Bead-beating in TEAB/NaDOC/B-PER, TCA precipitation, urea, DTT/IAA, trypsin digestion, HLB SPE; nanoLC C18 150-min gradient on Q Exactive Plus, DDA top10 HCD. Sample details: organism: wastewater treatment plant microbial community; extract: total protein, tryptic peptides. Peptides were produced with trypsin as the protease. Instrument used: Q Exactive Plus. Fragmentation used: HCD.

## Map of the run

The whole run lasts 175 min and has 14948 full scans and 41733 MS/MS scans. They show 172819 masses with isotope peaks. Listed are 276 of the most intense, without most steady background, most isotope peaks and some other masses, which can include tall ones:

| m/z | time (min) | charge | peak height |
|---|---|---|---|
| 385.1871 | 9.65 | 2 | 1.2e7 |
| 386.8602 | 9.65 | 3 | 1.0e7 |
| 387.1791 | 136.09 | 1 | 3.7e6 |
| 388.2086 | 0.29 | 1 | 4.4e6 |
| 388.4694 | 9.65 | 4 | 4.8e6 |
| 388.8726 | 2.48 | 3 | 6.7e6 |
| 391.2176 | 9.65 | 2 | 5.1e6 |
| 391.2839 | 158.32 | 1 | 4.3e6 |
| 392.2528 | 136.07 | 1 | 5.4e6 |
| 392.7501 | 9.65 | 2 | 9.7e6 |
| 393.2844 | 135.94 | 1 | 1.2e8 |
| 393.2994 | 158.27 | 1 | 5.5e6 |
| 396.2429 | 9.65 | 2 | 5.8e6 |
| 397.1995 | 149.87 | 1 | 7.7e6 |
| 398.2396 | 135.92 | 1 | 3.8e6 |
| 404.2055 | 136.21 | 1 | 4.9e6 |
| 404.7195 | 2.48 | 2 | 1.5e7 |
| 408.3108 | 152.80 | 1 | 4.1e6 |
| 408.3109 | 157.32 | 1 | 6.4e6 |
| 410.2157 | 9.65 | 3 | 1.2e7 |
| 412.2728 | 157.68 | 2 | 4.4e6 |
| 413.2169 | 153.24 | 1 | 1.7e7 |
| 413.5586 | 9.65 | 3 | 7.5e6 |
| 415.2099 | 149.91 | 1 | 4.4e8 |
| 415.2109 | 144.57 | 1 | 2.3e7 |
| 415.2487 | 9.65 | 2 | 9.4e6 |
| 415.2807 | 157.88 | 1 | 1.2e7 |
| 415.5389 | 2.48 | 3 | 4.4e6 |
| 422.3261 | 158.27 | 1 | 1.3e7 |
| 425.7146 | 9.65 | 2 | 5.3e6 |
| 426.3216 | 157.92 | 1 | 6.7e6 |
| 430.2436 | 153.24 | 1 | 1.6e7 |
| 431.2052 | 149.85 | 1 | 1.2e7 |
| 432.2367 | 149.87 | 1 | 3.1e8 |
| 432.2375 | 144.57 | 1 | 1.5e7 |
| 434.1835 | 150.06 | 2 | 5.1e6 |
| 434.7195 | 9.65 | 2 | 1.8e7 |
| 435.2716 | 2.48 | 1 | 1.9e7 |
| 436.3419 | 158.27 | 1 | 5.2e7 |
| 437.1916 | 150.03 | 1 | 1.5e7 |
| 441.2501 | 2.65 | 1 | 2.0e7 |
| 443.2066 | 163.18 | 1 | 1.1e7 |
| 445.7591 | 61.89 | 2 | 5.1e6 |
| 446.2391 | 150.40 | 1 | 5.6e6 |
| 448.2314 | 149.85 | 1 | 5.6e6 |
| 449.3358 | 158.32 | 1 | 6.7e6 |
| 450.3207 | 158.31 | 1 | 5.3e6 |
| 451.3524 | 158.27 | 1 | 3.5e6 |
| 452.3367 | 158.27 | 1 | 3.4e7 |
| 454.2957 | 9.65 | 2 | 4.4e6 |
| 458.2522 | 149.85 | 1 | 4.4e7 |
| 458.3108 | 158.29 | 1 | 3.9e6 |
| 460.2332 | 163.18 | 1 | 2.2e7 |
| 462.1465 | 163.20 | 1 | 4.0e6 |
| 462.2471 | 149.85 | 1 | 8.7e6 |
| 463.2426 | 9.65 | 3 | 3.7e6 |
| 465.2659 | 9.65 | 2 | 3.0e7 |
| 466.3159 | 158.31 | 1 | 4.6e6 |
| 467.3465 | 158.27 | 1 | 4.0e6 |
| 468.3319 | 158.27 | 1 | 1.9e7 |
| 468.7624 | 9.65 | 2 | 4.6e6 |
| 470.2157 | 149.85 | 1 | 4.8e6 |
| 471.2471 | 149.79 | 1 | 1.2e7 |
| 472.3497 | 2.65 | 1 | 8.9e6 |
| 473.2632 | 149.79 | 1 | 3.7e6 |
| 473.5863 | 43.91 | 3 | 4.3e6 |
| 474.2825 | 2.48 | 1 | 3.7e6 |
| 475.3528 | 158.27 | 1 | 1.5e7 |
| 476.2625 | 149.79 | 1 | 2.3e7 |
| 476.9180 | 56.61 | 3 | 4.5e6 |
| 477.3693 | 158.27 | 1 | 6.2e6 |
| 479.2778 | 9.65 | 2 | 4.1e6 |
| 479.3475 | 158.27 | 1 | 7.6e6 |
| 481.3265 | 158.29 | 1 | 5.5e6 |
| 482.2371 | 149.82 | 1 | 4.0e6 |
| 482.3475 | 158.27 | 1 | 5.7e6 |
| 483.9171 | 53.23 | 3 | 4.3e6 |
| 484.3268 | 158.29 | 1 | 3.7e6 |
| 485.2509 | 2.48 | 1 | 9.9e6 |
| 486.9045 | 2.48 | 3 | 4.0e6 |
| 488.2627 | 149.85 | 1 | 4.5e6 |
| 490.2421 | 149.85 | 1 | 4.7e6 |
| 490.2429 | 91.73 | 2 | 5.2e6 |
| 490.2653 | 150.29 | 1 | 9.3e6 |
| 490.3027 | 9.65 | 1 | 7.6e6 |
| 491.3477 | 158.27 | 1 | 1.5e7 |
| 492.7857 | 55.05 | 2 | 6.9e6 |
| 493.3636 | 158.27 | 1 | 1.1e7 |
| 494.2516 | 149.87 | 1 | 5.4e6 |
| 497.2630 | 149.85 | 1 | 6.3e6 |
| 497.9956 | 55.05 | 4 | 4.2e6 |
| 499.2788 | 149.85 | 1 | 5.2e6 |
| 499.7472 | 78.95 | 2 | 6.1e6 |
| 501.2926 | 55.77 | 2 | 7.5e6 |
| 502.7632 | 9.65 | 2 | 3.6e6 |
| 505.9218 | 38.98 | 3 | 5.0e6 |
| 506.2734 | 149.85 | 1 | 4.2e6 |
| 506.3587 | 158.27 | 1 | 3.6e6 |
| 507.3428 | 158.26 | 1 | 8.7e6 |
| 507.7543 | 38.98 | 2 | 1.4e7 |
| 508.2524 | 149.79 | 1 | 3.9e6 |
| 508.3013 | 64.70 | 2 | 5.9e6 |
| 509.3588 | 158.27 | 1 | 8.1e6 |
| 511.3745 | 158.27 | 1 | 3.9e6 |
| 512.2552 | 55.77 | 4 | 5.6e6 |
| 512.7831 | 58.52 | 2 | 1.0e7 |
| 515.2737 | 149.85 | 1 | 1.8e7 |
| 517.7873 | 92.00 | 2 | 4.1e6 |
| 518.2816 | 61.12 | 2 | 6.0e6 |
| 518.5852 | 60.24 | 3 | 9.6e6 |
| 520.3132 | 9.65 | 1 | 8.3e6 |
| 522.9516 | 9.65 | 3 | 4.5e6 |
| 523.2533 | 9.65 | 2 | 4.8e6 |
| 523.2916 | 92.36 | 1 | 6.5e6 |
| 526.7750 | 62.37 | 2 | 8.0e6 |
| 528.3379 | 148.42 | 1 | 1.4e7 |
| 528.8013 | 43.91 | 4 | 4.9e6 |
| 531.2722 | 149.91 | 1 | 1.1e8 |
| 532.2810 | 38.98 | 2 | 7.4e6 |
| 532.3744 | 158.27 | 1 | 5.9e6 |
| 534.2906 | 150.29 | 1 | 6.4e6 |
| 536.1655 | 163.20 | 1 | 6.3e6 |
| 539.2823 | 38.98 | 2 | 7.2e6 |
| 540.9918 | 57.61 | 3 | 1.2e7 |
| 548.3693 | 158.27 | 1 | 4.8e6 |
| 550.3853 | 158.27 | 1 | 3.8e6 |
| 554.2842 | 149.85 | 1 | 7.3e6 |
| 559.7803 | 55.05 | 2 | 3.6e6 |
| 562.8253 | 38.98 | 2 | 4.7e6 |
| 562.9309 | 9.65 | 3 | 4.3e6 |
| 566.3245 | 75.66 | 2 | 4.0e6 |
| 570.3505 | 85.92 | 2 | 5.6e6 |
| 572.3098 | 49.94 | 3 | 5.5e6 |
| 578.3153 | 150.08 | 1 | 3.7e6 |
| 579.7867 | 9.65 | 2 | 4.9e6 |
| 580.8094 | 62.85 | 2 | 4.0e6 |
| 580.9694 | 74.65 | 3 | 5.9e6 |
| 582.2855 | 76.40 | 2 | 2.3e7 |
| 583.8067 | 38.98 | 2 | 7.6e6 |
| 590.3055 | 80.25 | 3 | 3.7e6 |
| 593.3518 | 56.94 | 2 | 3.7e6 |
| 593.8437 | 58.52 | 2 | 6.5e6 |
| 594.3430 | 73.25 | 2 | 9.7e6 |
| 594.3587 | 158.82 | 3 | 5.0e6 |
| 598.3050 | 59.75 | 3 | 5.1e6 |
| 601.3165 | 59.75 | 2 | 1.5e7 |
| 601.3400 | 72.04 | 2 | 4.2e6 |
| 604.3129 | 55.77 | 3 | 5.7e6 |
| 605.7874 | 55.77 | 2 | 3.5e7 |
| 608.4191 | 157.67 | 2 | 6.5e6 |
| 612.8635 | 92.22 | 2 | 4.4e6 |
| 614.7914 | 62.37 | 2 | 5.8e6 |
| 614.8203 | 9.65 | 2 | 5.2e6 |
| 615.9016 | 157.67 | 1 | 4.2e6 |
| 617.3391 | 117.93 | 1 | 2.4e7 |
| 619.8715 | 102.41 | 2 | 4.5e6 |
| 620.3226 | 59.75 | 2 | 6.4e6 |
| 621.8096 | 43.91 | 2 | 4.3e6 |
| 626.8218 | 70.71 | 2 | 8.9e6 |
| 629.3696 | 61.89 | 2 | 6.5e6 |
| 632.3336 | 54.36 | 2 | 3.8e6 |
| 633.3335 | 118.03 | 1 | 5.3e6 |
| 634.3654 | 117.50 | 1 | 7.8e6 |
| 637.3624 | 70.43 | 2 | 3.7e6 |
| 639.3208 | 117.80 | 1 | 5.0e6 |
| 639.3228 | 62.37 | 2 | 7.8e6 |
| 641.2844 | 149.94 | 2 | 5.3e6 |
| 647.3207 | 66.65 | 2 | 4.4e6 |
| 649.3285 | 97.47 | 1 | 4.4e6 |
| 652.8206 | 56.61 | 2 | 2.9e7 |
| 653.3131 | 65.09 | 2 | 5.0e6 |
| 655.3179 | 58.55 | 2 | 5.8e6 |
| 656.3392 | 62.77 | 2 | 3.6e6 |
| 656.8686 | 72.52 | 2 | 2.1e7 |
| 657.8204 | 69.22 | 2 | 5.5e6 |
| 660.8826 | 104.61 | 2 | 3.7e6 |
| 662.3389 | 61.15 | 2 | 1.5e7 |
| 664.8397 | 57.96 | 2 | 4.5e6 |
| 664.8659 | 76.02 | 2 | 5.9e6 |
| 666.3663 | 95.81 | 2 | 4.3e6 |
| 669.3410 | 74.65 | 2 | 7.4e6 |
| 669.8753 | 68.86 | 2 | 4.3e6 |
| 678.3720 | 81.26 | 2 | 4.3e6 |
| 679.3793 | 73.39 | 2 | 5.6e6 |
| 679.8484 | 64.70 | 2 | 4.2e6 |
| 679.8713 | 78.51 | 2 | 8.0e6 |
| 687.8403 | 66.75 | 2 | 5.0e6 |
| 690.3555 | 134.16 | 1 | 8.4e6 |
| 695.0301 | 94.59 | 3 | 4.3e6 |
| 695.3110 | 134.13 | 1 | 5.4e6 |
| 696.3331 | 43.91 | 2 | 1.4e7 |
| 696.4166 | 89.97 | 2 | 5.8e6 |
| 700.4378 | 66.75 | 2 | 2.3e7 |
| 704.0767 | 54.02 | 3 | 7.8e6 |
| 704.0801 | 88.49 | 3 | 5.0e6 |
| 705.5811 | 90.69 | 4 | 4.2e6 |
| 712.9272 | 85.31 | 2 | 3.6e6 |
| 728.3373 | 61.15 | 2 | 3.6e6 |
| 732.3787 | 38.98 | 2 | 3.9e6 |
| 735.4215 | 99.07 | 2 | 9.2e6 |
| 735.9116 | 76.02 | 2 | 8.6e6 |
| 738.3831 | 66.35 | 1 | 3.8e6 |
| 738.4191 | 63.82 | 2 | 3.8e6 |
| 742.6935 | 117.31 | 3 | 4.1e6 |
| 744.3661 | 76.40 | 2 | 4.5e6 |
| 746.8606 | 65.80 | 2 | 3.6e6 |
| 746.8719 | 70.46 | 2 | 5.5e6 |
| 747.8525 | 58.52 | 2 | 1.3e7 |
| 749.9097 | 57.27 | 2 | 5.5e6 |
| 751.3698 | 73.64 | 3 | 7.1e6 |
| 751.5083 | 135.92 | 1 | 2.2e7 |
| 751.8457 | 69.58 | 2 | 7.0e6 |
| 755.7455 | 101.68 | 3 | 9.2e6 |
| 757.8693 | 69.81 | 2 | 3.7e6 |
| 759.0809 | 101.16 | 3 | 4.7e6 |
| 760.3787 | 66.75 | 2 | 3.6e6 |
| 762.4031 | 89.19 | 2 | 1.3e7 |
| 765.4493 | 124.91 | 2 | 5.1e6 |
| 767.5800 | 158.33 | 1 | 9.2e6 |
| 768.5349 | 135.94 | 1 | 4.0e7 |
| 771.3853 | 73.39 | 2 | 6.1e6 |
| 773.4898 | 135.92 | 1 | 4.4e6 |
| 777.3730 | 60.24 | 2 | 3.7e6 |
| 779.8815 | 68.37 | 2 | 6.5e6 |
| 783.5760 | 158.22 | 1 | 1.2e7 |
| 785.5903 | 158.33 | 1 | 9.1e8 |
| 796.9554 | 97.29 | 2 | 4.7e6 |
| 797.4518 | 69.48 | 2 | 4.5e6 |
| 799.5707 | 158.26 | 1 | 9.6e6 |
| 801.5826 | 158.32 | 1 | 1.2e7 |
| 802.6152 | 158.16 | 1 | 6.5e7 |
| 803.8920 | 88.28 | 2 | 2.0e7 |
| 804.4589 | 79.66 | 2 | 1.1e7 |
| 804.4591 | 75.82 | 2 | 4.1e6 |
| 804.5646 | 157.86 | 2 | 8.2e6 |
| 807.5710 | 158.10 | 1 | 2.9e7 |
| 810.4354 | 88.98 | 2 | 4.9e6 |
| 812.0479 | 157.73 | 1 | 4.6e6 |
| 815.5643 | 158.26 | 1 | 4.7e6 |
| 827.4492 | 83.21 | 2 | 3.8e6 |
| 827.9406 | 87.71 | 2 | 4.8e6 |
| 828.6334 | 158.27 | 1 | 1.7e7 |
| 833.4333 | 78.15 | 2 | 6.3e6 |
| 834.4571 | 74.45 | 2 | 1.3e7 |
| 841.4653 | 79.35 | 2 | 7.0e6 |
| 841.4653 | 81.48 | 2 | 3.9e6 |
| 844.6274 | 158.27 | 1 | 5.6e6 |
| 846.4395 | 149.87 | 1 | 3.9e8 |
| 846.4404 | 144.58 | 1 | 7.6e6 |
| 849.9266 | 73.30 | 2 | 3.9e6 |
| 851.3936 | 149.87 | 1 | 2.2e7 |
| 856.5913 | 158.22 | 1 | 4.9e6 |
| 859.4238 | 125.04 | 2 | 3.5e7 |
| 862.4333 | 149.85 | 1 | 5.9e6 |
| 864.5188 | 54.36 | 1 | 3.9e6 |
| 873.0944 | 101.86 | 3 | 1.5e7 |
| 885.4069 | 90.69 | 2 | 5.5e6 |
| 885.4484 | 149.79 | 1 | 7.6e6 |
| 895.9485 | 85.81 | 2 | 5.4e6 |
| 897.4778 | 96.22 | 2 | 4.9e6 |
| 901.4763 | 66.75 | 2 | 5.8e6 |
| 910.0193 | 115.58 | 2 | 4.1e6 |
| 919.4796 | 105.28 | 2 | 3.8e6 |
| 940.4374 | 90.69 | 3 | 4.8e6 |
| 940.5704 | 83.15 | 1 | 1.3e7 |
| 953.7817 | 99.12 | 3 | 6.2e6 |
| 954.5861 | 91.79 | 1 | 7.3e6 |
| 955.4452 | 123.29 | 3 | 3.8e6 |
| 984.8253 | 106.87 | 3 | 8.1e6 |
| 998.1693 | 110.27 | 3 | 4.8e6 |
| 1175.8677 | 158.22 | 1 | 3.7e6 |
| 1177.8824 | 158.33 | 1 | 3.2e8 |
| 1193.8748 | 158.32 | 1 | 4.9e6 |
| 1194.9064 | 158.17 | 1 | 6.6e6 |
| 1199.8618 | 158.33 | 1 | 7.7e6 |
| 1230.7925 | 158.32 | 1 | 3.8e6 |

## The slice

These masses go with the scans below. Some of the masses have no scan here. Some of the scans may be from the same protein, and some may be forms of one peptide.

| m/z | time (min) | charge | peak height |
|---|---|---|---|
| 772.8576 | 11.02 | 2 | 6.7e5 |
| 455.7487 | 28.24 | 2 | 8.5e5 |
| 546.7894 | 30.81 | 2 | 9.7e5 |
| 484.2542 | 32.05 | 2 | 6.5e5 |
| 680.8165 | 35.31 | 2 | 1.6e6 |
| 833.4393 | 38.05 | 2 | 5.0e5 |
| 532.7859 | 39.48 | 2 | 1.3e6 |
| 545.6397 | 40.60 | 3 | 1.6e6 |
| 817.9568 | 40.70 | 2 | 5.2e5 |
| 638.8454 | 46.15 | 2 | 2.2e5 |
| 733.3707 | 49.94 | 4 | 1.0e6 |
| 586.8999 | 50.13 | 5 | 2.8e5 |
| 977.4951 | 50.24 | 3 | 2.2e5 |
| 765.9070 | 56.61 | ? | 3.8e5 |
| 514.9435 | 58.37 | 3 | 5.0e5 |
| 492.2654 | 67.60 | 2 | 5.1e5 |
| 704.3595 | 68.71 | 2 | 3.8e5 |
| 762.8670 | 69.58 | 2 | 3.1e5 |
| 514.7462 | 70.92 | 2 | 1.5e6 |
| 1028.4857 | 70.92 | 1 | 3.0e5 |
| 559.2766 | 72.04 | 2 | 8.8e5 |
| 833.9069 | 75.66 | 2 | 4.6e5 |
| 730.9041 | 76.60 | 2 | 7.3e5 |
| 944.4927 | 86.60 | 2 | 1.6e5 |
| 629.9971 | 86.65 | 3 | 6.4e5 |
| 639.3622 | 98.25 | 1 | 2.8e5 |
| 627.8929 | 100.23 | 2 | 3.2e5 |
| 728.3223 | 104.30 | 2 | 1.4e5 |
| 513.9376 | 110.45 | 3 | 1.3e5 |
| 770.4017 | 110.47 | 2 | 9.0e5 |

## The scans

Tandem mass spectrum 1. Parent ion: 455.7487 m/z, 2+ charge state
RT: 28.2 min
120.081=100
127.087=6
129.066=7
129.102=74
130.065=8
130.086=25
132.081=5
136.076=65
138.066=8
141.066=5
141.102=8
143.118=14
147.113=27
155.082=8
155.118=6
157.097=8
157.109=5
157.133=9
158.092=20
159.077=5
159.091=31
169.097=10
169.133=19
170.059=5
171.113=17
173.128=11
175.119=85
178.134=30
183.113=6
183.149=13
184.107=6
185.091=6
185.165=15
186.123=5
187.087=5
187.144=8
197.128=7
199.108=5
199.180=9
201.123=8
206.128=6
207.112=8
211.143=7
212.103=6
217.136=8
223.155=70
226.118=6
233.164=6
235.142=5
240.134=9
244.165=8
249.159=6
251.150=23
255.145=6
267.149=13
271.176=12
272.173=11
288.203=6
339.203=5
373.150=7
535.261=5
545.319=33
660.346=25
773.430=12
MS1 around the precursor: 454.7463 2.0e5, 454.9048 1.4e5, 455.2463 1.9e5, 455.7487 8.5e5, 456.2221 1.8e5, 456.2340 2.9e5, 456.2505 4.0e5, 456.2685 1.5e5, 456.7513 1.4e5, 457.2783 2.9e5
Sequence: HIDAWLR
Conf.: 95%
From: NADPH-dependent oxidoreductase with 4Fe-4S binding domain, in cluster with PFOR (ACCUM_3590, A0A5S4ENZ2, Candidatus Accumulibacter)
Labelled peaks:
- y1-H2O, 157.109
- y1-NH3, 158.092
- immonium W, 159.091
- y1, 175.119
- a2, 223.155
- b2, 251.150
- y2-NH3, 271.176
- y2, 288.203
- int(DAW), 373.150
- y4, 545.319
- y5, 660.346
- y6, 773.430

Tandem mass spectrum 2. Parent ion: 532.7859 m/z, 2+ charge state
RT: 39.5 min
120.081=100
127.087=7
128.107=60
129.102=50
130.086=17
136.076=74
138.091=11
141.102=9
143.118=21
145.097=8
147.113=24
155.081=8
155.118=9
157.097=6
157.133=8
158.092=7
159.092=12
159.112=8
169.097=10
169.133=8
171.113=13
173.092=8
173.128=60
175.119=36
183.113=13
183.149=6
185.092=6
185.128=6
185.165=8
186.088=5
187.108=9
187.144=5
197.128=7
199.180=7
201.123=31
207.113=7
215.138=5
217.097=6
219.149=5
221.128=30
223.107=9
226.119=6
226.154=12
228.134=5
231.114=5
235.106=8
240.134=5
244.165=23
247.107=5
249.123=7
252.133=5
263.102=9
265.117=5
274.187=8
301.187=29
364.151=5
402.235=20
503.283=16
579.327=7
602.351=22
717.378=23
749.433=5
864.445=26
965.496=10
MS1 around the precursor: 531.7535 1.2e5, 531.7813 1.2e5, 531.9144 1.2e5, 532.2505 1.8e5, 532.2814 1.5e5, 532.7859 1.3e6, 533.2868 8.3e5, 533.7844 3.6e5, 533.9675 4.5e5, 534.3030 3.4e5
Sequence: VTFDVTTGPK
Conf.: 99%
From: Cold shock-like protein CspA (AAW31_09790, A0A0F7KGU3, Nitrosomonas communis)
Labelled peaks:
- immonium F, 120.081
- int(GP-CO), 127.087
- y1-H2O, 129.102
- y1-NH3, 130.086
- y1, 147.113
- int(GP), 155.081
- a2, 173.128
- b2-H2O, 183.113
- b2, 201.123
- int(TF-CO), 221.128
- y2-H2O, 226.154
- int(TF-H2O), 231.114
- int(FD-CO), 235.106
- y2, 244.165
- int(TF), 249.123
- int(FD), 263.102
- y3, 301.187
- int(TFD), 364.151
- y4, 402.235
- y5, 503.283
- y6, 602.351
- y7, 717.378
- y8, 864.445
- y9, 965.496

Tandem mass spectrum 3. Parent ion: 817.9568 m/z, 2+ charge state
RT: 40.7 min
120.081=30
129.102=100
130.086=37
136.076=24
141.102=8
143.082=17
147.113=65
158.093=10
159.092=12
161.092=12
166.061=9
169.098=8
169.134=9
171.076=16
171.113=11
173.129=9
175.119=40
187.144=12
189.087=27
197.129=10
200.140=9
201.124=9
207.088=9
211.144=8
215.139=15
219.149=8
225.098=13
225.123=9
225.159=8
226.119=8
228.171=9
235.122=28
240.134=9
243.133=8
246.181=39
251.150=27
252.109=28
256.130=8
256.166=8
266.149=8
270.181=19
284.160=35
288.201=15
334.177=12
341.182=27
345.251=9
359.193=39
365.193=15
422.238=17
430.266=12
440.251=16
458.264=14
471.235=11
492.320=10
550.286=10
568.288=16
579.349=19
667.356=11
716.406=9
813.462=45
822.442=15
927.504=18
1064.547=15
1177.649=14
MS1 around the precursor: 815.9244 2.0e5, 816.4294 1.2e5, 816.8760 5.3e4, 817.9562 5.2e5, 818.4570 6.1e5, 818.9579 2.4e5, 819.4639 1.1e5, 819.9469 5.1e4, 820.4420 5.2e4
Sequence: STLGVLHNPHSFVVK
Conf.: 99%
From: Rhamnogalacturonan lyase domain-containing protein (NIDE3308, D8PIA9, Nitrospira defluvii)
Labelled peaks:
- immonium F, 120.081
- y1-H2O, 129.102
- y1-NH3, 130.086
- y1, 147.113
- a2, 161.092
- b2-H2O, 171.076
- int(LG), 171.113
- int(TL-CO), 187.144
- b2, 189.087
- int(TL-H2O), 197.129
- int(HS-H2O), 207.088
- int(TL), 215.139
- int(HS), 225.098
- y2-H2O, 228.171
- y2, 246.181
- int(LH), 251.150
- int(HN), 252.109
- int(LGV), 270.181
- b3-H2O, 284.160
- int(SFV), 334.177
- b4-H2O, 341.182
- y3, 345.251
- b4, 359.193
- int(LHN), 365.193
- a5, 430.266
- b5-H2O, 440.251
- b5, 458.264
- int(HSFV), 471.235
- y4, 492.320
- int(PHSFV), 568.288
- y5, 579.349
- int(PHSFVV), 667.356
- y6, 716.406
- y7, 813.462
- b8, 822.442
- y8, 927.504
- y10, 1177.649

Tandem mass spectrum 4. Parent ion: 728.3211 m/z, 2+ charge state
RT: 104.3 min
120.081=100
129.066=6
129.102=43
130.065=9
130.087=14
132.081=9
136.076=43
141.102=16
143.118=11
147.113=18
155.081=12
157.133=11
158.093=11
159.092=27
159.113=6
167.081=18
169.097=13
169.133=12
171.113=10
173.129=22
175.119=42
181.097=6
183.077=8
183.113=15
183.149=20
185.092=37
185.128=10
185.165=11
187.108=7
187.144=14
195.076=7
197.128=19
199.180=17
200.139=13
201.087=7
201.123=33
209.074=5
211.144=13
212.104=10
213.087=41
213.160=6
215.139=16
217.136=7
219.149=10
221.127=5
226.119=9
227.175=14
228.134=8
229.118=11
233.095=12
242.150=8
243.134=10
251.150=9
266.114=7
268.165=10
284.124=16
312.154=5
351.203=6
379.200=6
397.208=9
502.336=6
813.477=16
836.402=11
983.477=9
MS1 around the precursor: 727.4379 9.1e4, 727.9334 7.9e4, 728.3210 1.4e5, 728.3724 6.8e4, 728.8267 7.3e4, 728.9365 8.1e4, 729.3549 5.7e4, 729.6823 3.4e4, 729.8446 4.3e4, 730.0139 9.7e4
Sequence: EMPDFTTSWWR
Conf.: 90%
From: Metal transporter (E4Q23_09345, A0ABX1TUJ9, Candidatus Accumulibacter)
Labelled peaks:
- immonium F, 120.081
- y1-NH3, 158.093
- immonium W, 159.092
- y1, 175.119
- a2, 233.095
- y6, 836.402
- y7, 983.477

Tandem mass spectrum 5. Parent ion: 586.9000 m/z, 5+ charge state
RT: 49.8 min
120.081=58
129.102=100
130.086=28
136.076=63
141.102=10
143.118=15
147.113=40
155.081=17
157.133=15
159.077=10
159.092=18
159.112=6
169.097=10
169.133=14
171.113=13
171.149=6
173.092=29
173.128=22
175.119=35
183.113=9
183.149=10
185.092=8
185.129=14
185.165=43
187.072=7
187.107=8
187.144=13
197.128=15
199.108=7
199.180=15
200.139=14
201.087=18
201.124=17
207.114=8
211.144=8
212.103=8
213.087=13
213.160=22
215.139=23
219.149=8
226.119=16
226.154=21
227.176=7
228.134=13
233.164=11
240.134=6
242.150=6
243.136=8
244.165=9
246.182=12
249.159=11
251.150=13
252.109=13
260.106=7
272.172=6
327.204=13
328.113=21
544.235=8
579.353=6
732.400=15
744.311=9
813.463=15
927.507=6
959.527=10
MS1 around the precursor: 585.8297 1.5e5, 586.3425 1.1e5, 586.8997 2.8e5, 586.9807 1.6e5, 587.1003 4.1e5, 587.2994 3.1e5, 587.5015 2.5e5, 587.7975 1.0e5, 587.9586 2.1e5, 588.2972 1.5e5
Relative to scan 3, the neutral mass is about 1295.56 Da heavier. Shared peaks include that scan's y1, y2, y5, y7 and y8.
Sequence: AENKDADPDDPKSTLGVLHNPHSFVVK
Conf.: 90%
From: Rhamnogalacturonan lyase domain-containing protein (NIDE3308, D8PIA9, Nitrospira defluvii)
Labelled peaks:
- immonium F, 120.081
- y1-H2O, 129.102
- y1-NH3, 130.086
- y1, 147.113
- a2, 173.092
- y3++, 173.128
- b2, 201.087
- y2, 246.182
- int(DPD), 328.113
- y5, 579.353
- b7, 744.311
- y7, 813.463
- y8, 927.507

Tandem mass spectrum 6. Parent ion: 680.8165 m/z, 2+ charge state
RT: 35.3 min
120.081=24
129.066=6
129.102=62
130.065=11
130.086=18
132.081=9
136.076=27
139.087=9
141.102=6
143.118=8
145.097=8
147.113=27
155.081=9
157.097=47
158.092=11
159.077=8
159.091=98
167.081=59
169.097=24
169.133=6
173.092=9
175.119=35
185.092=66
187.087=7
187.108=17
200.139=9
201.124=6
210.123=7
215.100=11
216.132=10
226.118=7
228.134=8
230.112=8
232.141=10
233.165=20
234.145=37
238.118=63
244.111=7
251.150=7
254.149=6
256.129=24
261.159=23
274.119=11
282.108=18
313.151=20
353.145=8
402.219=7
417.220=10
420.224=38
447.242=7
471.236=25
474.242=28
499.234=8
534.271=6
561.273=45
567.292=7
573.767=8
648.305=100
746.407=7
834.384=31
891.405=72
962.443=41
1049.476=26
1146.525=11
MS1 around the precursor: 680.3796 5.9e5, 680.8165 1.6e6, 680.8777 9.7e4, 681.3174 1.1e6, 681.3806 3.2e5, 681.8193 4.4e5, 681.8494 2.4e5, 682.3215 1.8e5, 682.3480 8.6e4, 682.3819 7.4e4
Sequence: VDPSAGWSSGGGAGR
Conf.: 99%
From: Glycine rich protein (IPN02_16070, A0A936NDG8, Candidatus Neomicrothrix)
Labelled peaks:
- y1-NH3, 158.092
- immonium W, 159.091
- y1, 175.119
- a2, 187.108
- b2, 215.100
- y2, 232.141
- int(PSA-H2O), 238.118
- int(PSA), 256.129
- int(PSAG), 313.151
- y5, 417.220
- y6, 474.242
- y7, 561.273
- y13++, 573.767
- y8, 648.305
- y9, 834.384
- y10, 891.405
- y11, 962.443
- y12, 1049.476
- y13, 1146.525

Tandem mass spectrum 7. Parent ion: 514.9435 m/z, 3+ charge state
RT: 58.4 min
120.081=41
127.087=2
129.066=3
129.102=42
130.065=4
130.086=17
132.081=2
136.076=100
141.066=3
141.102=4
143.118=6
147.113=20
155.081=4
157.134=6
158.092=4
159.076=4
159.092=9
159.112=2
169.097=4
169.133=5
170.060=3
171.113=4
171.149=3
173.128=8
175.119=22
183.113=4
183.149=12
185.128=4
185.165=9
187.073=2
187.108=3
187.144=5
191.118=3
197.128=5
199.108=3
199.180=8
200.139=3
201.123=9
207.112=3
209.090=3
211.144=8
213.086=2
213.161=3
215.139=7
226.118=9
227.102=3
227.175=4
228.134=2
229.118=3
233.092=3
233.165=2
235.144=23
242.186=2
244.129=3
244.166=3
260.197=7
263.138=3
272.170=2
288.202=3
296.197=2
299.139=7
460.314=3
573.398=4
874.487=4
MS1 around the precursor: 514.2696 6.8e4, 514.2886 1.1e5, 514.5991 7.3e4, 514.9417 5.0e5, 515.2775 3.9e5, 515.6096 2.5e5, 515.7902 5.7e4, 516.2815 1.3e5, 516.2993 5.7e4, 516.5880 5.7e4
Sequence: VYYDKDADLSLIK
Conf.: 90%
From: Ketol-acid reductoisomerase (NADP(+)) (ilvC, A0A1H5TSF5, Nitrosomonas ureae)
Labelled peaks:
- y1-H2O, 129.102
- y1-NH3, 130.086
- immonium Y, 136.076
- y1, 147.113
- y3++, 187.144
- a2, 235.144
- y2-H2O, 242.186
- y2, 260.197
- b2, 263.138
- y4, 460.314
- y5, 573.398
- y8, 874.487

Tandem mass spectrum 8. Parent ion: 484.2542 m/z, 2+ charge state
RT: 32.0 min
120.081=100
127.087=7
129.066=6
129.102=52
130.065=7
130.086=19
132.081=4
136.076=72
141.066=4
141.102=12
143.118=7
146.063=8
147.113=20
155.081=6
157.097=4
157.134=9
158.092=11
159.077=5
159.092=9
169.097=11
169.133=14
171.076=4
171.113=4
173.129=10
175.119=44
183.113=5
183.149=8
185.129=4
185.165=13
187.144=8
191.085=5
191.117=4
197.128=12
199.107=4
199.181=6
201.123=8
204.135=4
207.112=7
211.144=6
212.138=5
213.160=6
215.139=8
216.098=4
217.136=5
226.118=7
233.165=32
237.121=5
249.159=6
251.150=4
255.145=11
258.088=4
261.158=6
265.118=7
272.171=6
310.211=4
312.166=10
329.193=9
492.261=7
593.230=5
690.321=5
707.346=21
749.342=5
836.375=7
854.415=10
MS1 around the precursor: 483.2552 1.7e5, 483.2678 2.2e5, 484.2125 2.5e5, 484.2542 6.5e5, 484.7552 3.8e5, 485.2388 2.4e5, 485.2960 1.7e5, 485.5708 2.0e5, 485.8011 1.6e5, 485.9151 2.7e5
Sequence: IFNTYGPR
Conf.: 45%
Could also be: LFNTYGPR 45%
The I/L forms fit the peaks equally well.
From: UDP-glucuronate decarboxylase (AW09_003627, A0A080LUB2, Candidatus Accumulibacter)
Labelled peaks (top candidate):
- immonium F, 120.081
- int(GP-CO), 127.087
- immonium Y, 136.076
- int(GP), 155.081
- y1-NH3, 158.092
- y1, 175.119
- int(NT), 216.098
- a2, 233.165
- int(TY-CO), 237.121
- y2-NH3, 255.145
- b2, 261.158
- int(TY), 265.118
- y2, 272.171
- y3-NH3, 312.166
- y3, 329.193
- y4, 492.261
- y6-NH3, 690.321
- y6, 707.346
- y7, 854.415

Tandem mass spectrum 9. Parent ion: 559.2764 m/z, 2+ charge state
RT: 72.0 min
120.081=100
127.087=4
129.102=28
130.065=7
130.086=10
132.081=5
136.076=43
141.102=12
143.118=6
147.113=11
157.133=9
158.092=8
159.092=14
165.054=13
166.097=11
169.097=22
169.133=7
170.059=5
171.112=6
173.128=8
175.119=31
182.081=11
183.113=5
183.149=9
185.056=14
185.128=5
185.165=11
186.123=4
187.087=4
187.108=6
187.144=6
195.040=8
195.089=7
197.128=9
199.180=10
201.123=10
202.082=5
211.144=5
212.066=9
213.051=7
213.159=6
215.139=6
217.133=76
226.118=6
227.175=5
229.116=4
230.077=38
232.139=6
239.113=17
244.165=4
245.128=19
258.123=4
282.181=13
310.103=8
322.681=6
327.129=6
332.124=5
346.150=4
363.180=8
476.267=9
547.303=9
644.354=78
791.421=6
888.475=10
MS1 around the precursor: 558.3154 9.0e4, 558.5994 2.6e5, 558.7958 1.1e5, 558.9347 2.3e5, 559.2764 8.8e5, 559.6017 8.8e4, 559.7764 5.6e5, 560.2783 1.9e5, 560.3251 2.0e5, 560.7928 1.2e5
Sequence: DNPFPAIMGR
Conf.: 99%
From: NADPH-dependent oxidoreductase with 4Fe-4S binding domain, in cluster with PFOR (ACCUM_3590, A0A5S4ENZ2, Candidatus Accumulibacter)
Labelled peaks:
- immonium F, 120.081
- int(PA-CO), 141.102
- int(AI-CO), 157.133
- y1-NH3, 158.092
- int(PA), 169.097
- y1, 175.119
- int(AI), 185.128
- a2, 202.082
- b2-H2O, 212.066
- b2-NH3, 213.051
- int(PF-CO), 217.133
- b2, 230.077
- y2, 232.139
- int(PF), 245.128
- int(PAI), 282.181
- b3-NH3, 310.103
- y6++, 322.681
- b3, 327.129
- y3-NH3, 346.150
- y3, 363.180
- y4, 476.267
- y5, 547.303
- y6, 644.354
- y7, 791.421
- y8, 888.475

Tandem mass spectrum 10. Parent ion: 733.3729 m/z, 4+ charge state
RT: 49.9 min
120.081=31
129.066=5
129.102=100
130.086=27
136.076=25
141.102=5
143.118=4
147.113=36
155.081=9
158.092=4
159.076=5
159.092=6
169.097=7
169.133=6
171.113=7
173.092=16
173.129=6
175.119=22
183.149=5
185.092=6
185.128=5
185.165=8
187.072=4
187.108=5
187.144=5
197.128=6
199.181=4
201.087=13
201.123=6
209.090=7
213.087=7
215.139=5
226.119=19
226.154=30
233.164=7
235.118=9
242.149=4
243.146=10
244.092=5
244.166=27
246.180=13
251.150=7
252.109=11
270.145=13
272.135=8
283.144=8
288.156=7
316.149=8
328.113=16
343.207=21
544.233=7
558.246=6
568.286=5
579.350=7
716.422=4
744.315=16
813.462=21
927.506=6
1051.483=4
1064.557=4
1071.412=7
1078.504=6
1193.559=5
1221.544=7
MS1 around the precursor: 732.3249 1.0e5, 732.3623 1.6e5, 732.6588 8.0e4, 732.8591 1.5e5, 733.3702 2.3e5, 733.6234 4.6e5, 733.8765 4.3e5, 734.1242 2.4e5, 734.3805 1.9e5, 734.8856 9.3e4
The same neutral mass as scan 5, in a different charge state and at about the same time. Shared peaks include scan 5's b2, b7, y1, y2, y3++, y5, y7 and y8.
Sequence: AENKDADPDDPKSTLGVLHNPHSFVVK
Conf.: 90%
From: Rhamnogalacturonan lyase domain-containing protein (NIDE3308, D8PIA9, Nitrospira defluvii)
Labelled peaks:
- immonium F, 120.081
- y1-H2O, 129.102
- y1-NH3, 130.086
- y1, 147.113
- a2, 173.092
- y3++, 173.129
- b2, 201.087
- y2, 246.180
- int(DPD), 328.113
- b5, 558.246
- int(PHSFV), 568.286
- y5, 579.350
- b7, 744.315
- y7, 813.462
- y8, 927.506
- y9, 1064.557
- b10, 1071.412

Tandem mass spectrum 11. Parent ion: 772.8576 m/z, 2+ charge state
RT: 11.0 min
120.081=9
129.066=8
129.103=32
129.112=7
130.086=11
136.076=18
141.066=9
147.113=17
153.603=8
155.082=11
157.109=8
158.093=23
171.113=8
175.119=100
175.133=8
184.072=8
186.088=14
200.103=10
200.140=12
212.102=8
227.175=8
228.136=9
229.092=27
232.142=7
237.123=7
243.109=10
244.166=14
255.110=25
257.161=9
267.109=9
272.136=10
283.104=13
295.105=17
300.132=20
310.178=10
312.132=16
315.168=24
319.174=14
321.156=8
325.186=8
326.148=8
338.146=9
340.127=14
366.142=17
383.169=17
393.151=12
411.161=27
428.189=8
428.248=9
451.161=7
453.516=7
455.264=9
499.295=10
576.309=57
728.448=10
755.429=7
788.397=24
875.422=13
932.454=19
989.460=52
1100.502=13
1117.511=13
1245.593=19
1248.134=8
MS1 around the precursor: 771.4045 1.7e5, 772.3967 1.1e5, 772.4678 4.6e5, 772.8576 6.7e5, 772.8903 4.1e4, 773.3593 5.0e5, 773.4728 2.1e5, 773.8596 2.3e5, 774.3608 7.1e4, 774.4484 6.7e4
Sequence: GGNAGAQGGSPDSGLGSR
Conf.: 99%
From: Glycine rich protein (IPN02_16070, A0A936NDG8, Candidatus Neomicrothrix)
Labelled peaks:
- int(AG), 129.066
- immonium R, 129.112
- y1-H2O, 157.109
- y1-NH3, 158.093
- int(GL), 171.113
- y1, 175.119
- int(NA), 186.088
- int(AQ), 200.103
- int(GLG), 228.136
- b3, 229.092
- int(GNA), 243.109
- a4, 272.136
- b4-NH3, 283.104
- b4, 300.132
- int(SGLG), 315.168
- y3, 319.174
- b5-NH3, 340.127
- b6-NH3, 411.161
- b6, 428.189
- y6, 576.309
- y8, 788.397
- y9, 875.422
- y10, 932.454
- y11, 989.460
- y12-NH3, 1100.502
- y12, 1117.511
- y14, 1245.593

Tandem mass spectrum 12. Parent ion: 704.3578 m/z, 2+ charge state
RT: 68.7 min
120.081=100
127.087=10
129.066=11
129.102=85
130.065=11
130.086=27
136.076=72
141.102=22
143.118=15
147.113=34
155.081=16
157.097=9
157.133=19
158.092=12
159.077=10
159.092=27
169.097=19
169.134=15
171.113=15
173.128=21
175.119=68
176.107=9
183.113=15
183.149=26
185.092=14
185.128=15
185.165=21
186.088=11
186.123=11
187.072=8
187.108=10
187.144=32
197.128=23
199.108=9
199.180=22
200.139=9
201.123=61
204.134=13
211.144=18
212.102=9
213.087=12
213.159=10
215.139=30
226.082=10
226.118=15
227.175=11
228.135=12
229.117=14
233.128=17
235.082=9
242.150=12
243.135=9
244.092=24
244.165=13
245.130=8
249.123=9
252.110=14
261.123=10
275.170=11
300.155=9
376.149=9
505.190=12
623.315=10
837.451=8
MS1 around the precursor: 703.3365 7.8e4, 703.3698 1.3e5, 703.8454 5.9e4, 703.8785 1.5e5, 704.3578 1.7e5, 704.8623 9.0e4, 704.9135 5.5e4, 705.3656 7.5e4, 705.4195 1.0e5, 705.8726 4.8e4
Sequence: DLQDVTLANYAGK
Conf.: 99%
From: Thiol peroxidase (tpx, A0A285BWB7, Nitrosomonas ureae)
Labelled peaks:
- y1-H2O, 129.102
- y1-NH3, 130.086
- immonium Y, 136.076
- y1, 147.113
- y2-H2O, 186.123
- y2-NH3, 187.108
- a2, 201.123
- y2, 204.134
- b2, 229.117
- y3, 275.170
- y6, 623.315
- y8, 837.451

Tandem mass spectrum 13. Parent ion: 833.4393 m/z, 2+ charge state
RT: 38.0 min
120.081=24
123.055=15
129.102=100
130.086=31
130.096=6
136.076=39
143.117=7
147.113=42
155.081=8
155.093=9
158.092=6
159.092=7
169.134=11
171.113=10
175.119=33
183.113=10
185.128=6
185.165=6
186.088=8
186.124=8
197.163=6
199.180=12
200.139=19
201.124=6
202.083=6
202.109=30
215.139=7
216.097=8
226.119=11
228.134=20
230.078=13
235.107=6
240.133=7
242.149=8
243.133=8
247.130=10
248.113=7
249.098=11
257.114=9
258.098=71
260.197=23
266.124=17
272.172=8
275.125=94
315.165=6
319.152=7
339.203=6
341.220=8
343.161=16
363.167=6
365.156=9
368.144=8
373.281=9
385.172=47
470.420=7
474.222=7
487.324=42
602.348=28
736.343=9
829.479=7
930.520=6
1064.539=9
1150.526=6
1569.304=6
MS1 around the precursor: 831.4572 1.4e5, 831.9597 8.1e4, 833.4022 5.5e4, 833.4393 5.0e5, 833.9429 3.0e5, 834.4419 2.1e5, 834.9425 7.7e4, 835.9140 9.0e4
Sequence: HHQAYVTNLN(deam)NLIK
Conf.: 98%
From: Superoxide dismutase (sodB, A0A080LTY3, Candidatus Accumulibacter)
Labelled peaks:
- y1-H2O, 129.102
- y1-NH3, 130.086
- immonium Y, 136.076
- y1, 147.113
- a2, 247.130
- b2-H2O, 257.114
- y2, 260.197
- b2, 275.125
- int(VTN), 315.165
- int(NLI), 341.220
- int(NLN(deam)), 343.161
- int(QAY), 363.167
- y3, 373.281
- b3-H2O, 385.172
- b4, 474.222
- y4, 487.324
- y5, 602.348
- y7, 829.479
- y8, 930.520

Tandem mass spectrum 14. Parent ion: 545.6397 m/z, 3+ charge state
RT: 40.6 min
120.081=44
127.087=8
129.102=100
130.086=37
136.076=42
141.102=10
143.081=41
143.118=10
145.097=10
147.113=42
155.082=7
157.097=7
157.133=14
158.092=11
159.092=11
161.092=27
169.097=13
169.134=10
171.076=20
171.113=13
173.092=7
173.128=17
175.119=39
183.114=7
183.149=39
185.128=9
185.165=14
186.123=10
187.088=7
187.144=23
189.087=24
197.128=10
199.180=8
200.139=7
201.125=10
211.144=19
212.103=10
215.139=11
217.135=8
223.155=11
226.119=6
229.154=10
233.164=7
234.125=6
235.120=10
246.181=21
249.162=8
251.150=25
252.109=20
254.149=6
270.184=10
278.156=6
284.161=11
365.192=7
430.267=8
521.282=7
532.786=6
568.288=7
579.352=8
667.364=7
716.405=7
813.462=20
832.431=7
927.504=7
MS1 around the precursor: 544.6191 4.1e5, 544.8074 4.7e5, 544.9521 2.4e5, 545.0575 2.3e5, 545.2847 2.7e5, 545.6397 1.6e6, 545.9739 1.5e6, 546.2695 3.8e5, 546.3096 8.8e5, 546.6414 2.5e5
Same neutral mass as scan 3, at another charge and at about the same time. The peaks in common include that scan's b2, y1, y2, y5, y6, y7 and y8.
Sequence: STLGVLHNPHSFVVK
Conf.: 99%
From: Rhamnogalacturonan lyase domain-containing protein (NIDE3308, D8PIA9, Nitrospira defluvii)
Labelled peaks:
- immonium F, 120.081
- y1-H2O, 129.102
- y1-NH3, 130.086
- y1, 147.113
- a2, 161.092
- b2-H2O, 171.076
- y3++, 173.128
- b2, 189.087
- y2-NH3, 229.154
- y2, 246.181
- b3-H2O, 284.161
- int(LHN), 365.192
- y9++, 532.786
- int(PHSFV), 568.288
- y5, 579.352
- y6, 716.405
- y7, 813.462
- y8, 927.504

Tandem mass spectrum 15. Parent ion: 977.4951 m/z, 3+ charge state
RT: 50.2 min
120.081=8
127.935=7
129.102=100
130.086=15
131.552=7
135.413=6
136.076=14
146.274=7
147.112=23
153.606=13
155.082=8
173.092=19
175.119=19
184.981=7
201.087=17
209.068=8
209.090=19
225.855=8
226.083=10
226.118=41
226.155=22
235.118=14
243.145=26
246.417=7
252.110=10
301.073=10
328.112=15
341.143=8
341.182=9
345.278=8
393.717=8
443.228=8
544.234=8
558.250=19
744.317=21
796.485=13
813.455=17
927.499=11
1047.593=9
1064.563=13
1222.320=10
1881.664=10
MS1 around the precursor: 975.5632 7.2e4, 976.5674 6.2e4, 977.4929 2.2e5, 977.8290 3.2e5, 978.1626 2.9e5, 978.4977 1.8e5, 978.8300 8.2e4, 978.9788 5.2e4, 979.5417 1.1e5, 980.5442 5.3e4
Same neutral mass as scan 5, in a different charge state and at about the same time. Shared peaks include scan 5's b2, b7, y1, y7 and y8.
Sequence: AENKDADPDDPKSTLGVLHNPHSFVVK
Conf.: 90%
From: Rhamnogalacturonan lyase domain-containing protein (NIDE3308, D8PIA9, Nitrospira defluvii)
Labelled peaks:
- immonium F, 120.081
- y1-H2O, 129.102
- y1-NH3, 130.086
- y1, 147.112
- a2, 173.092
- b2, 201.087
- int(DPD), 328.112
- int(DPK), 341.182
- b4, 443.228
- b5, 558.250
- b7, 744.317
- y7, 813.455
- y8, 927.499
- y9, 1064.563

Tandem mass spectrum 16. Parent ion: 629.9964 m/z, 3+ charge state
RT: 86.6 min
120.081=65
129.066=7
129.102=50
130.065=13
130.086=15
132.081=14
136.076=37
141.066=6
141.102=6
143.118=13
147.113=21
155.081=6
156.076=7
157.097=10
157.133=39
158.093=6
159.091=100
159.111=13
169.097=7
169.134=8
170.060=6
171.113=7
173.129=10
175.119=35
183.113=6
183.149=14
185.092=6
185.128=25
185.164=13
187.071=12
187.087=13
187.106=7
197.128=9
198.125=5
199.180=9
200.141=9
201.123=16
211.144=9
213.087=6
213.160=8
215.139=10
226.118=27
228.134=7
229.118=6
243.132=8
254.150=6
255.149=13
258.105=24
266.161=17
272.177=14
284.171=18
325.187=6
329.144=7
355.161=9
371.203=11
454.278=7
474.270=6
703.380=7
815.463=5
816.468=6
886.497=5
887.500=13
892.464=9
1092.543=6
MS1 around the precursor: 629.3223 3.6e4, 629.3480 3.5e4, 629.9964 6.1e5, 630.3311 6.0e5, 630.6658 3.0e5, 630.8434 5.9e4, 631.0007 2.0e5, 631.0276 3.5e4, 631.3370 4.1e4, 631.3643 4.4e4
Sequence: LAWLSPQEAGAFYAVHK
Conf.: 90%
From: Nucleoside diphosphate kinase (ndk, A0A5S4ETF6, Candidatus Accumulibacter)
Labelled peaks:
- immonium F, 120.081
- y1-H2O, 129.102
- y1-NH3, 130.086
- immonium Y, 136.076
- y1, 147.113
- a2, 157.133
- immonium W, 159.091
- b2, 185.128
- y2-H2O, 266.161
- y2, 284.171
- int(QEA), 329.144
- int(PQE), 355.161
- b3, 371.203
- y4, 454.278
- y8, 892.464
- y10, 1092.543

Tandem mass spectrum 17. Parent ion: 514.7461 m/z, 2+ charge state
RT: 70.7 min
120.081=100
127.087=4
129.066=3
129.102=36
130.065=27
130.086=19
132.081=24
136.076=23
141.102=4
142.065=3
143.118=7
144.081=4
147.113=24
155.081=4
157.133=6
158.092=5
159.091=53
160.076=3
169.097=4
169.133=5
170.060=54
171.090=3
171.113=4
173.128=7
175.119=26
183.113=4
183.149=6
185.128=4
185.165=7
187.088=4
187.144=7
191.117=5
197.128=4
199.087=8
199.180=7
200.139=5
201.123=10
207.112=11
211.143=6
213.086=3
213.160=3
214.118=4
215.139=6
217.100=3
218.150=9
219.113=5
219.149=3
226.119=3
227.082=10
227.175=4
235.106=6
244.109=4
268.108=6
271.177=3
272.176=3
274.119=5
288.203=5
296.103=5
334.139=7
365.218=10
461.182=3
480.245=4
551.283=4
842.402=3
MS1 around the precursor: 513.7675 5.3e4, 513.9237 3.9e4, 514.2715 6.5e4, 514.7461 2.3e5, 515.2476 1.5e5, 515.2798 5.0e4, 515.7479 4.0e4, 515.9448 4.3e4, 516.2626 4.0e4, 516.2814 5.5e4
Sequence: WGSFADFAK
Conf.: 99%
From: Superoxide dismutase (sodB, A0A080LTY3, Candidatus Accumulibacter)
Labelled peaks:
- immonium F, 120.081
- y1-H2O, 129.102
- y1-NH3, 130.086
- y1, 147.113
- immonium W, 159.091
- y2-H2O, 200.139
- y2-NH3, 201.123
- y2, 218.150
- b2, 244.109
- int(FAD), 334.139
- y3, 365.218
- y4, 480.245
- y5, 551.283
- y8, 842.402

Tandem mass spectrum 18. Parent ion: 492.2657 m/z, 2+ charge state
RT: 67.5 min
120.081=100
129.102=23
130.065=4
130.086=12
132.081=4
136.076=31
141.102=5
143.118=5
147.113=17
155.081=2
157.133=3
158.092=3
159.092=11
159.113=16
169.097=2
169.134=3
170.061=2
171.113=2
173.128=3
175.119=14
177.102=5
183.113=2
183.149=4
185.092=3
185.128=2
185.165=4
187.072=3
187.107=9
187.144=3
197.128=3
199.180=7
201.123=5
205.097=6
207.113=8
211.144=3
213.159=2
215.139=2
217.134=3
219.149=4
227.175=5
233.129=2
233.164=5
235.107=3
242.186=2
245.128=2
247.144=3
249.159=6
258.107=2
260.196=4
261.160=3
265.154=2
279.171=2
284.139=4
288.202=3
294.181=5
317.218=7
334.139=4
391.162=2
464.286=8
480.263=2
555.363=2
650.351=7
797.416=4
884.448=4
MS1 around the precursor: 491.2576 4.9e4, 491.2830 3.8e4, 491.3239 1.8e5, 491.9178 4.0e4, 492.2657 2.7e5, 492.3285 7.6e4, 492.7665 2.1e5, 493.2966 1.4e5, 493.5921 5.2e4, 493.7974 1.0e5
Sequence: VSFGEFGLK
Conf.: 99%
From: Large ribosomal subunit protein uL16 (rplP, A0A1H5WRL5, Nitrosomonas ureae)
Labelled peaks:
- immonium F, 120.081
- y1-H2O, 129.102
- y1-NH3, 130.086
- int(GL-CO), 143.118
- y1, 147.113
- a2, 159.113
- b2-H2O, 169.097
- int(GL), 171.113
- int(FG-CO), 177.102
- int(GE), 187.072
- b2, 187.107
- int(FG), 205.097
- int(SF-CO), 207.113
- int(SF), 235.107
- y2-H2O, 242.186
- y2, 260.196
- y3, 317.218
- int(FGE), 334.139
- int(GEFG), 391.162
- y4, 464.286
- y6, 650.351
- y7, 797.416
- y8, 884.448

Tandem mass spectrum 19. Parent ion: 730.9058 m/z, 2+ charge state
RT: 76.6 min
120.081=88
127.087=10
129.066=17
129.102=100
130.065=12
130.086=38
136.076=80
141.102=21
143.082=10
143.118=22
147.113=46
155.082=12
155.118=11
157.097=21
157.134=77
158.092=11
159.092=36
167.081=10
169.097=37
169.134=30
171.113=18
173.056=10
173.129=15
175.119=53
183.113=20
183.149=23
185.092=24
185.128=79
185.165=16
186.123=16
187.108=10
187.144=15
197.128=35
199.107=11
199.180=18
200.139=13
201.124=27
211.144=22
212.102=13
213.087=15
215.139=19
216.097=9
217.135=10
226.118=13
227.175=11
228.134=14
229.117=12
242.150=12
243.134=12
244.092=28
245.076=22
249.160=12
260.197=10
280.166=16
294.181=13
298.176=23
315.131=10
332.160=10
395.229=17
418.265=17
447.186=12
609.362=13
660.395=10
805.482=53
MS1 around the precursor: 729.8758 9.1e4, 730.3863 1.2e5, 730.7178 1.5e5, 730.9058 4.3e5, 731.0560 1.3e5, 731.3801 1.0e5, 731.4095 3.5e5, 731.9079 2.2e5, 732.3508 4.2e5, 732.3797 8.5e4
Sequence: LAAGDEVPVTLTFK
Conf.: 90%
From: Copper chaperone PCu(A)C (BN381_80209, R4Z424, Candidatus Neomicrothrix)
Labelled peaks:
- immonium F, 120.081
- y1-H2O, 129.102
- y1-NH3, 130.086
- y1, 147.113
- a2, 157.134
- b2, 185.128
- int(AGD), 244.092
- int(PVT-H2O), 280.166
- y2, 294.181
- int(PVT), 298.176
- int(AAGD), 315.131
- y3, 395.229
- y5, 609.362
- y7, 805.482

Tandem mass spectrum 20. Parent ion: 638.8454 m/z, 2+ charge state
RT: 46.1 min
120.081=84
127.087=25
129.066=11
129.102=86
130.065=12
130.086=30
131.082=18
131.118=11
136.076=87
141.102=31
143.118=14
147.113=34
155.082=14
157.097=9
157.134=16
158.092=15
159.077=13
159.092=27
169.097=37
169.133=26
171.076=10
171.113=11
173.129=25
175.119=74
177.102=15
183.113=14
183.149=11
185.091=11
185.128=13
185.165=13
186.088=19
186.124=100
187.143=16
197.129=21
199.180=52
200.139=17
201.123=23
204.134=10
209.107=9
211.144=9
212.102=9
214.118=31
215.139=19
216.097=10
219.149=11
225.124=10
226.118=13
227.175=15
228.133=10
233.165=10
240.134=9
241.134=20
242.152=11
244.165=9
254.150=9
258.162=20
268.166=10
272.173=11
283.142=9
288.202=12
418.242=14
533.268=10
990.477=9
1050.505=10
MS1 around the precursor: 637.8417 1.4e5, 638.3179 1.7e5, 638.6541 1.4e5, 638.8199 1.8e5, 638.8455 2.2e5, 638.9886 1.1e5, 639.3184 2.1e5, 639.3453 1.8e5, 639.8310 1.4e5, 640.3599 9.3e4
Sequence: LLSTTLDDATAR
Conf.: 90%
From: Isocitrate dehydrogenase [NADP] (icd, R4YWI6, Candidatus Neomicrothrix)
Labelled peaks:
- y1-NH3, 158.092
- y1, 175.119
- a2, 199.180
- b2, 227.175
- y4, 418.242
- y5, 533.268
- y10, 1050.505

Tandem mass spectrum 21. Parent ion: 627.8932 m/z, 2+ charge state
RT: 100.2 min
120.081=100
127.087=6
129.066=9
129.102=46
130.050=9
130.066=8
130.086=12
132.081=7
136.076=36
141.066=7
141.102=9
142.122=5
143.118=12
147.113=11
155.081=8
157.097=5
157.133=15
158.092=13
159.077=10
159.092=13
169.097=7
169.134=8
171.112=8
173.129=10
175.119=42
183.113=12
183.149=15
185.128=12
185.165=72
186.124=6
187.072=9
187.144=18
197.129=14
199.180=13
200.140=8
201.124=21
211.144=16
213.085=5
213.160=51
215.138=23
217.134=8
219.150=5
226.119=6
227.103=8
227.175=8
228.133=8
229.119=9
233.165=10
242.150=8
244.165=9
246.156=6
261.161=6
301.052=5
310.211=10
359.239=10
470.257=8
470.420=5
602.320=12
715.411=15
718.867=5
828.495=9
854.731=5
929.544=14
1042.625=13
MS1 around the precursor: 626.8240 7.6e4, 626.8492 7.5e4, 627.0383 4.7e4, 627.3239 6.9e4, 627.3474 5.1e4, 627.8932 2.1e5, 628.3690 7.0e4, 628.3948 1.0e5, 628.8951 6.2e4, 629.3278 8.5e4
Sequence: IVLTLLNELAR
Conf.: 99%
From: Probable acetyl-CoA acetyltransferase (IPN02_09570, A0A936NDW2, Candidatus Neomicrothrix)
Labelled peaks:
- y1-NH3, 158.092
- y1, 175.119
- a2, 185.165
- b2, 213.160
- y2, 246.156
- y3, 359.239
- int(LLNE), 470.257
- y5, 602.320
- y6, 715.411
- y7, 828.495
- y8, 929.544
- y9, 1042.625

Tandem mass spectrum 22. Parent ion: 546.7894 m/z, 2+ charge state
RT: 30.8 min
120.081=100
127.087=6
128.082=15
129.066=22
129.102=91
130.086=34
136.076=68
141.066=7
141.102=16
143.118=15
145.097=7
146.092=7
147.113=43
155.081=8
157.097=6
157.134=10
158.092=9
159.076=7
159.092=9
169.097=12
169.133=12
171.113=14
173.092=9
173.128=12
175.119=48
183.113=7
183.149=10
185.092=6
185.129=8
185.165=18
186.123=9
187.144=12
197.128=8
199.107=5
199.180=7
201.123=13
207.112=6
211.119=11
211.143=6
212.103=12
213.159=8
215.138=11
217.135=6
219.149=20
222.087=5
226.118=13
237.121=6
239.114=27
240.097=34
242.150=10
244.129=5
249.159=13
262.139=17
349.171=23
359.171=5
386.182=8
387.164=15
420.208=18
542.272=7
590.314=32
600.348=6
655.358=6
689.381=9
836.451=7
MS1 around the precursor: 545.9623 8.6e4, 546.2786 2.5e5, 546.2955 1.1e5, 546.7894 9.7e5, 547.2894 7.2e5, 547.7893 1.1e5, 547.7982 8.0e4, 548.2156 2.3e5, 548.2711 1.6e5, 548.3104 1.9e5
Sequence: QQFVGLASDK
Conf.: 99%
From: Porin (CRU78_04430, A0A6A7RR07, Candidatus Accumulibacter)
Labelled peaks:
- immonium F, 120.081
- y1-H2O, 129.102
- y1-NH3, 130.086
- y1, 147.113
- b2-H2O, 239.114
- b2-NH3, 240.097
- int(GLA), 242.150
- y2-H2O, 244.129
- y2, 262.139
- y3, 349.171
- b3-H2O, 386.182
- b3-NH3, 387.164
- y4, 420.208
- b5-H2O, 542.272
- y6, 590.314
- b6-H2O, 655.358
- y7, 689.381
- y8, 836.451

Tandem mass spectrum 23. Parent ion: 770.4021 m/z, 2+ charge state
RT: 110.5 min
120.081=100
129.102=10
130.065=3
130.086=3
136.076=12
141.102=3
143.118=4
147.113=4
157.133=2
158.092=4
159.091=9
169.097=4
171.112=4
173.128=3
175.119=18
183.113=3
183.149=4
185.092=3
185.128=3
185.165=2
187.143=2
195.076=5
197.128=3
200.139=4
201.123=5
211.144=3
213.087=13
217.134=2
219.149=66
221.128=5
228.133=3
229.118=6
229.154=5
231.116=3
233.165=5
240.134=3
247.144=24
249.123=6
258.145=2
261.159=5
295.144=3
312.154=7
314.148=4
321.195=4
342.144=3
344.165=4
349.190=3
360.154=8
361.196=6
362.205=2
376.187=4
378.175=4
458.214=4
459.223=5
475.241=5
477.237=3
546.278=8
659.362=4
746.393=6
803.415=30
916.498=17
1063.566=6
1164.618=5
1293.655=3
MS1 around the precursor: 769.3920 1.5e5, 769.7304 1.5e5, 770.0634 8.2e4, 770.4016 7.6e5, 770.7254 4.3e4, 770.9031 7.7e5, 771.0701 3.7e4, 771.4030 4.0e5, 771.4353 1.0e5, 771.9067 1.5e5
Sequence: FVETFLGSLANWR
Conf.: 99%
From: a variant or close relative of Superoxide dismutase (sodB, A0A080LTY3, Candidatus Accumulibacter)
Labelled peaks:
- immonium F, 120.081
- int(LG-CO), 143.118
- int(LA-CO), 157.133
- y1-NH3, 158.092
- immonium W, 159.091
- int(LG), 171.112
- int(SL-CO), 173.128
- y1, 175.119
- int(SL-H2O), 183.113
- int(LA), 185.128
- int(SL), 201.123
- a2, 219.149
- int(TF-CO), 221.128
- int(VE), 229.118
- int(FL-CO), 233.165
- int(LGS-H2O), 240.134
- b2, 247.144
- int(TF), 249.123
- int(LGS), 258.145
- int(FL), 261.159
- y2, 361.196
- int(TFL), 362.205
- b3, 376.187
- y3-NH3, 458.214
- b4-H2O, 459.223
- y3, 475.241
- b4, 477.237
- y4, 546.278
- y5, 659.362
- y6, 746.393
- y7, 803.415
- y8, 916.498
- y9, 1063.566
- y10, 1164.618
- y11, 1293.655

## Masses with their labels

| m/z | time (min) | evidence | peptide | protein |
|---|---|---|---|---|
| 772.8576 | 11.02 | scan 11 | GGNAGAQGGSPDSGLGSR | Glycine rich protein (A0A936NDG8) |
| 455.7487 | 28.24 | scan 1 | HIDAWLR | NADPH-dependent oxidoreductase with 4Fe-4S binding domain, in cluster with PFOR (A0A5S4ENZ2) |
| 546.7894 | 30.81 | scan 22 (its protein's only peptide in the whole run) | QQFVGLASDK | Porin (A0A6A7RR07) (rests on one peptide) |
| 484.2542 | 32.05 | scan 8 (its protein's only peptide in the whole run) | IFNTYGPR (I or L uncertain) | UDP-glucuronate decarboxylase (A0A080LUB2) (rests on one peptide) |
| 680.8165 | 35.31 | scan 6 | VDPSAGWSSGGGAGR | Glycine rich protein (A0A936NDG8) |
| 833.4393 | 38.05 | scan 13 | HHQAYVTNLN(deam)NLIK | sodB |
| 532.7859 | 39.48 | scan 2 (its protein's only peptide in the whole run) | VTFDVTTGPK | Cold shock-like protein CspA (A0A0F7KGU3) (rests on one peptide) |
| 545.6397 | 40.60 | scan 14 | STLGVLHNPHSFVVK | Rhamnogalacturonan lyase domain-containing protein (D8PIA9) |
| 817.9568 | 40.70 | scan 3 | STLGVLHNPHSFVVK | Rhamnogalacturonan lyase domain-containing protein (D8PIA9) |
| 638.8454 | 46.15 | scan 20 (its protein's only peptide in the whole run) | LLSTTLDDATAR | icd (rests on one peptide) |
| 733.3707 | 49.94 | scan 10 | AENKDADPDDPKSTLGVLHNPHSFVVK | Rhamnogalacturonan lyase domain-containing protein (D8PIA9) |
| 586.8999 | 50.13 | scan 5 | AENKDADPDDPKSTLGVLHNPHSFVVK | Rhamnogalacturonan lyase domain-containing protein (D8PIA9) |
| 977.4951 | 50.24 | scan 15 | AENKDADPDDPKSTLGVLHNPHSFVVK | Rhamnogalacturonan lyase domain-containing protein (D8PIA9) |
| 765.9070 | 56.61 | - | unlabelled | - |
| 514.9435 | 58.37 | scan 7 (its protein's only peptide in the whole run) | VYYDKDADLSLIK | ilvC (rests on one peptide) |
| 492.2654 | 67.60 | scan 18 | VSFGEFGLK | rplP |
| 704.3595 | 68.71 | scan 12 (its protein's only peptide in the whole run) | DLQDVTLANYAGK | tpx (rests on one peptide) |
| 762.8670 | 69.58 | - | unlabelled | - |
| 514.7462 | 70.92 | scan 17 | WGSFADFAK | sodB |
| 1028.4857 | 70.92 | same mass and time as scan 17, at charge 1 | WGSFADFAK | sodB |
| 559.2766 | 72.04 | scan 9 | DNPFPAIMGR | NADPH-dependent oxidoreductase with 4Fe-4S binding domain, in cluster with PFOR (A0A5S4ENZ2) |
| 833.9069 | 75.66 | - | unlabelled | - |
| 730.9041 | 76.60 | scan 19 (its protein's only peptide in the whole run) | LAAGDEVPVTLTFK | Copper chaperone PCu(A)C (R4Z424) (rests on one peptide) |
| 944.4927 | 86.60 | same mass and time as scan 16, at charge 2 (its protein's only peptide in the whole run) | LAWLSPQEAGAFYAVHK | ndk (rests on one peptide) |
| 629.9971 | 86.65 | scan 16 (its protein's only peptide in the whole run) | LAWLSPQEAGAFYAVHK | ndk (rests on one peptide) |
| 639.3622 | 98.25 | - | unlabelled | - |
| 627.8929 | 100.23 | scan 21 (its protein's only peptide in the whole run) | IVLTLLNELAR | Probable acetyl-CoA acetyltransferase (A0A936NDW2) (rests on one peptide) |
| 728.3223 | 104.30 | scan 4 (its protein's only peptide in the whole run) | EMPDFTTSWWR | Metal transporter (A0ABX1TUJ9) (rests on one peptide) |
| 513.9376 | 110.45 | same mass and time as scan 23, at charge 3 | FVETFLGSLANWR | a variant or close relative of sodB |
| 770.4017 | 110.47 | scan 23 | FVETFLGSLANWR | a variant or close relative of sodB |

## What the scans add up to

- Scans 1 and 9: 2 peptides of NADPH-dependent oxidoreductase with 4Fe-4S binding domain, in cluster with PFOR (ACCUM_3590, A0A5S4ENZ2, Candidatus Accumulibacter). These scans cover residues 68-77 and 413-419 of its 540 residues.
- Scans 3, 5, 10, 14 and 15: 2 peptides of Rhamnogalacturonan lyase domain-containing protein (NIDE3308, D8PIA9, Nitrospira defluvii). These scans cover residues 129-155 of its 265 residues.
- Scans 6 and 11: 2 peptides of Glycine rich protein (IPN02_16070, A0A936NDG8, Candidatus Neomicrothrix). These scans cover residues 76-93 and 128-142 of its 334 residues.
- Scans 13, 17 and 23: 3 peptides of Superoxide dismutase (sodB, A0A080LTY3, Candidatus Accumulibacter) or of its close relatives.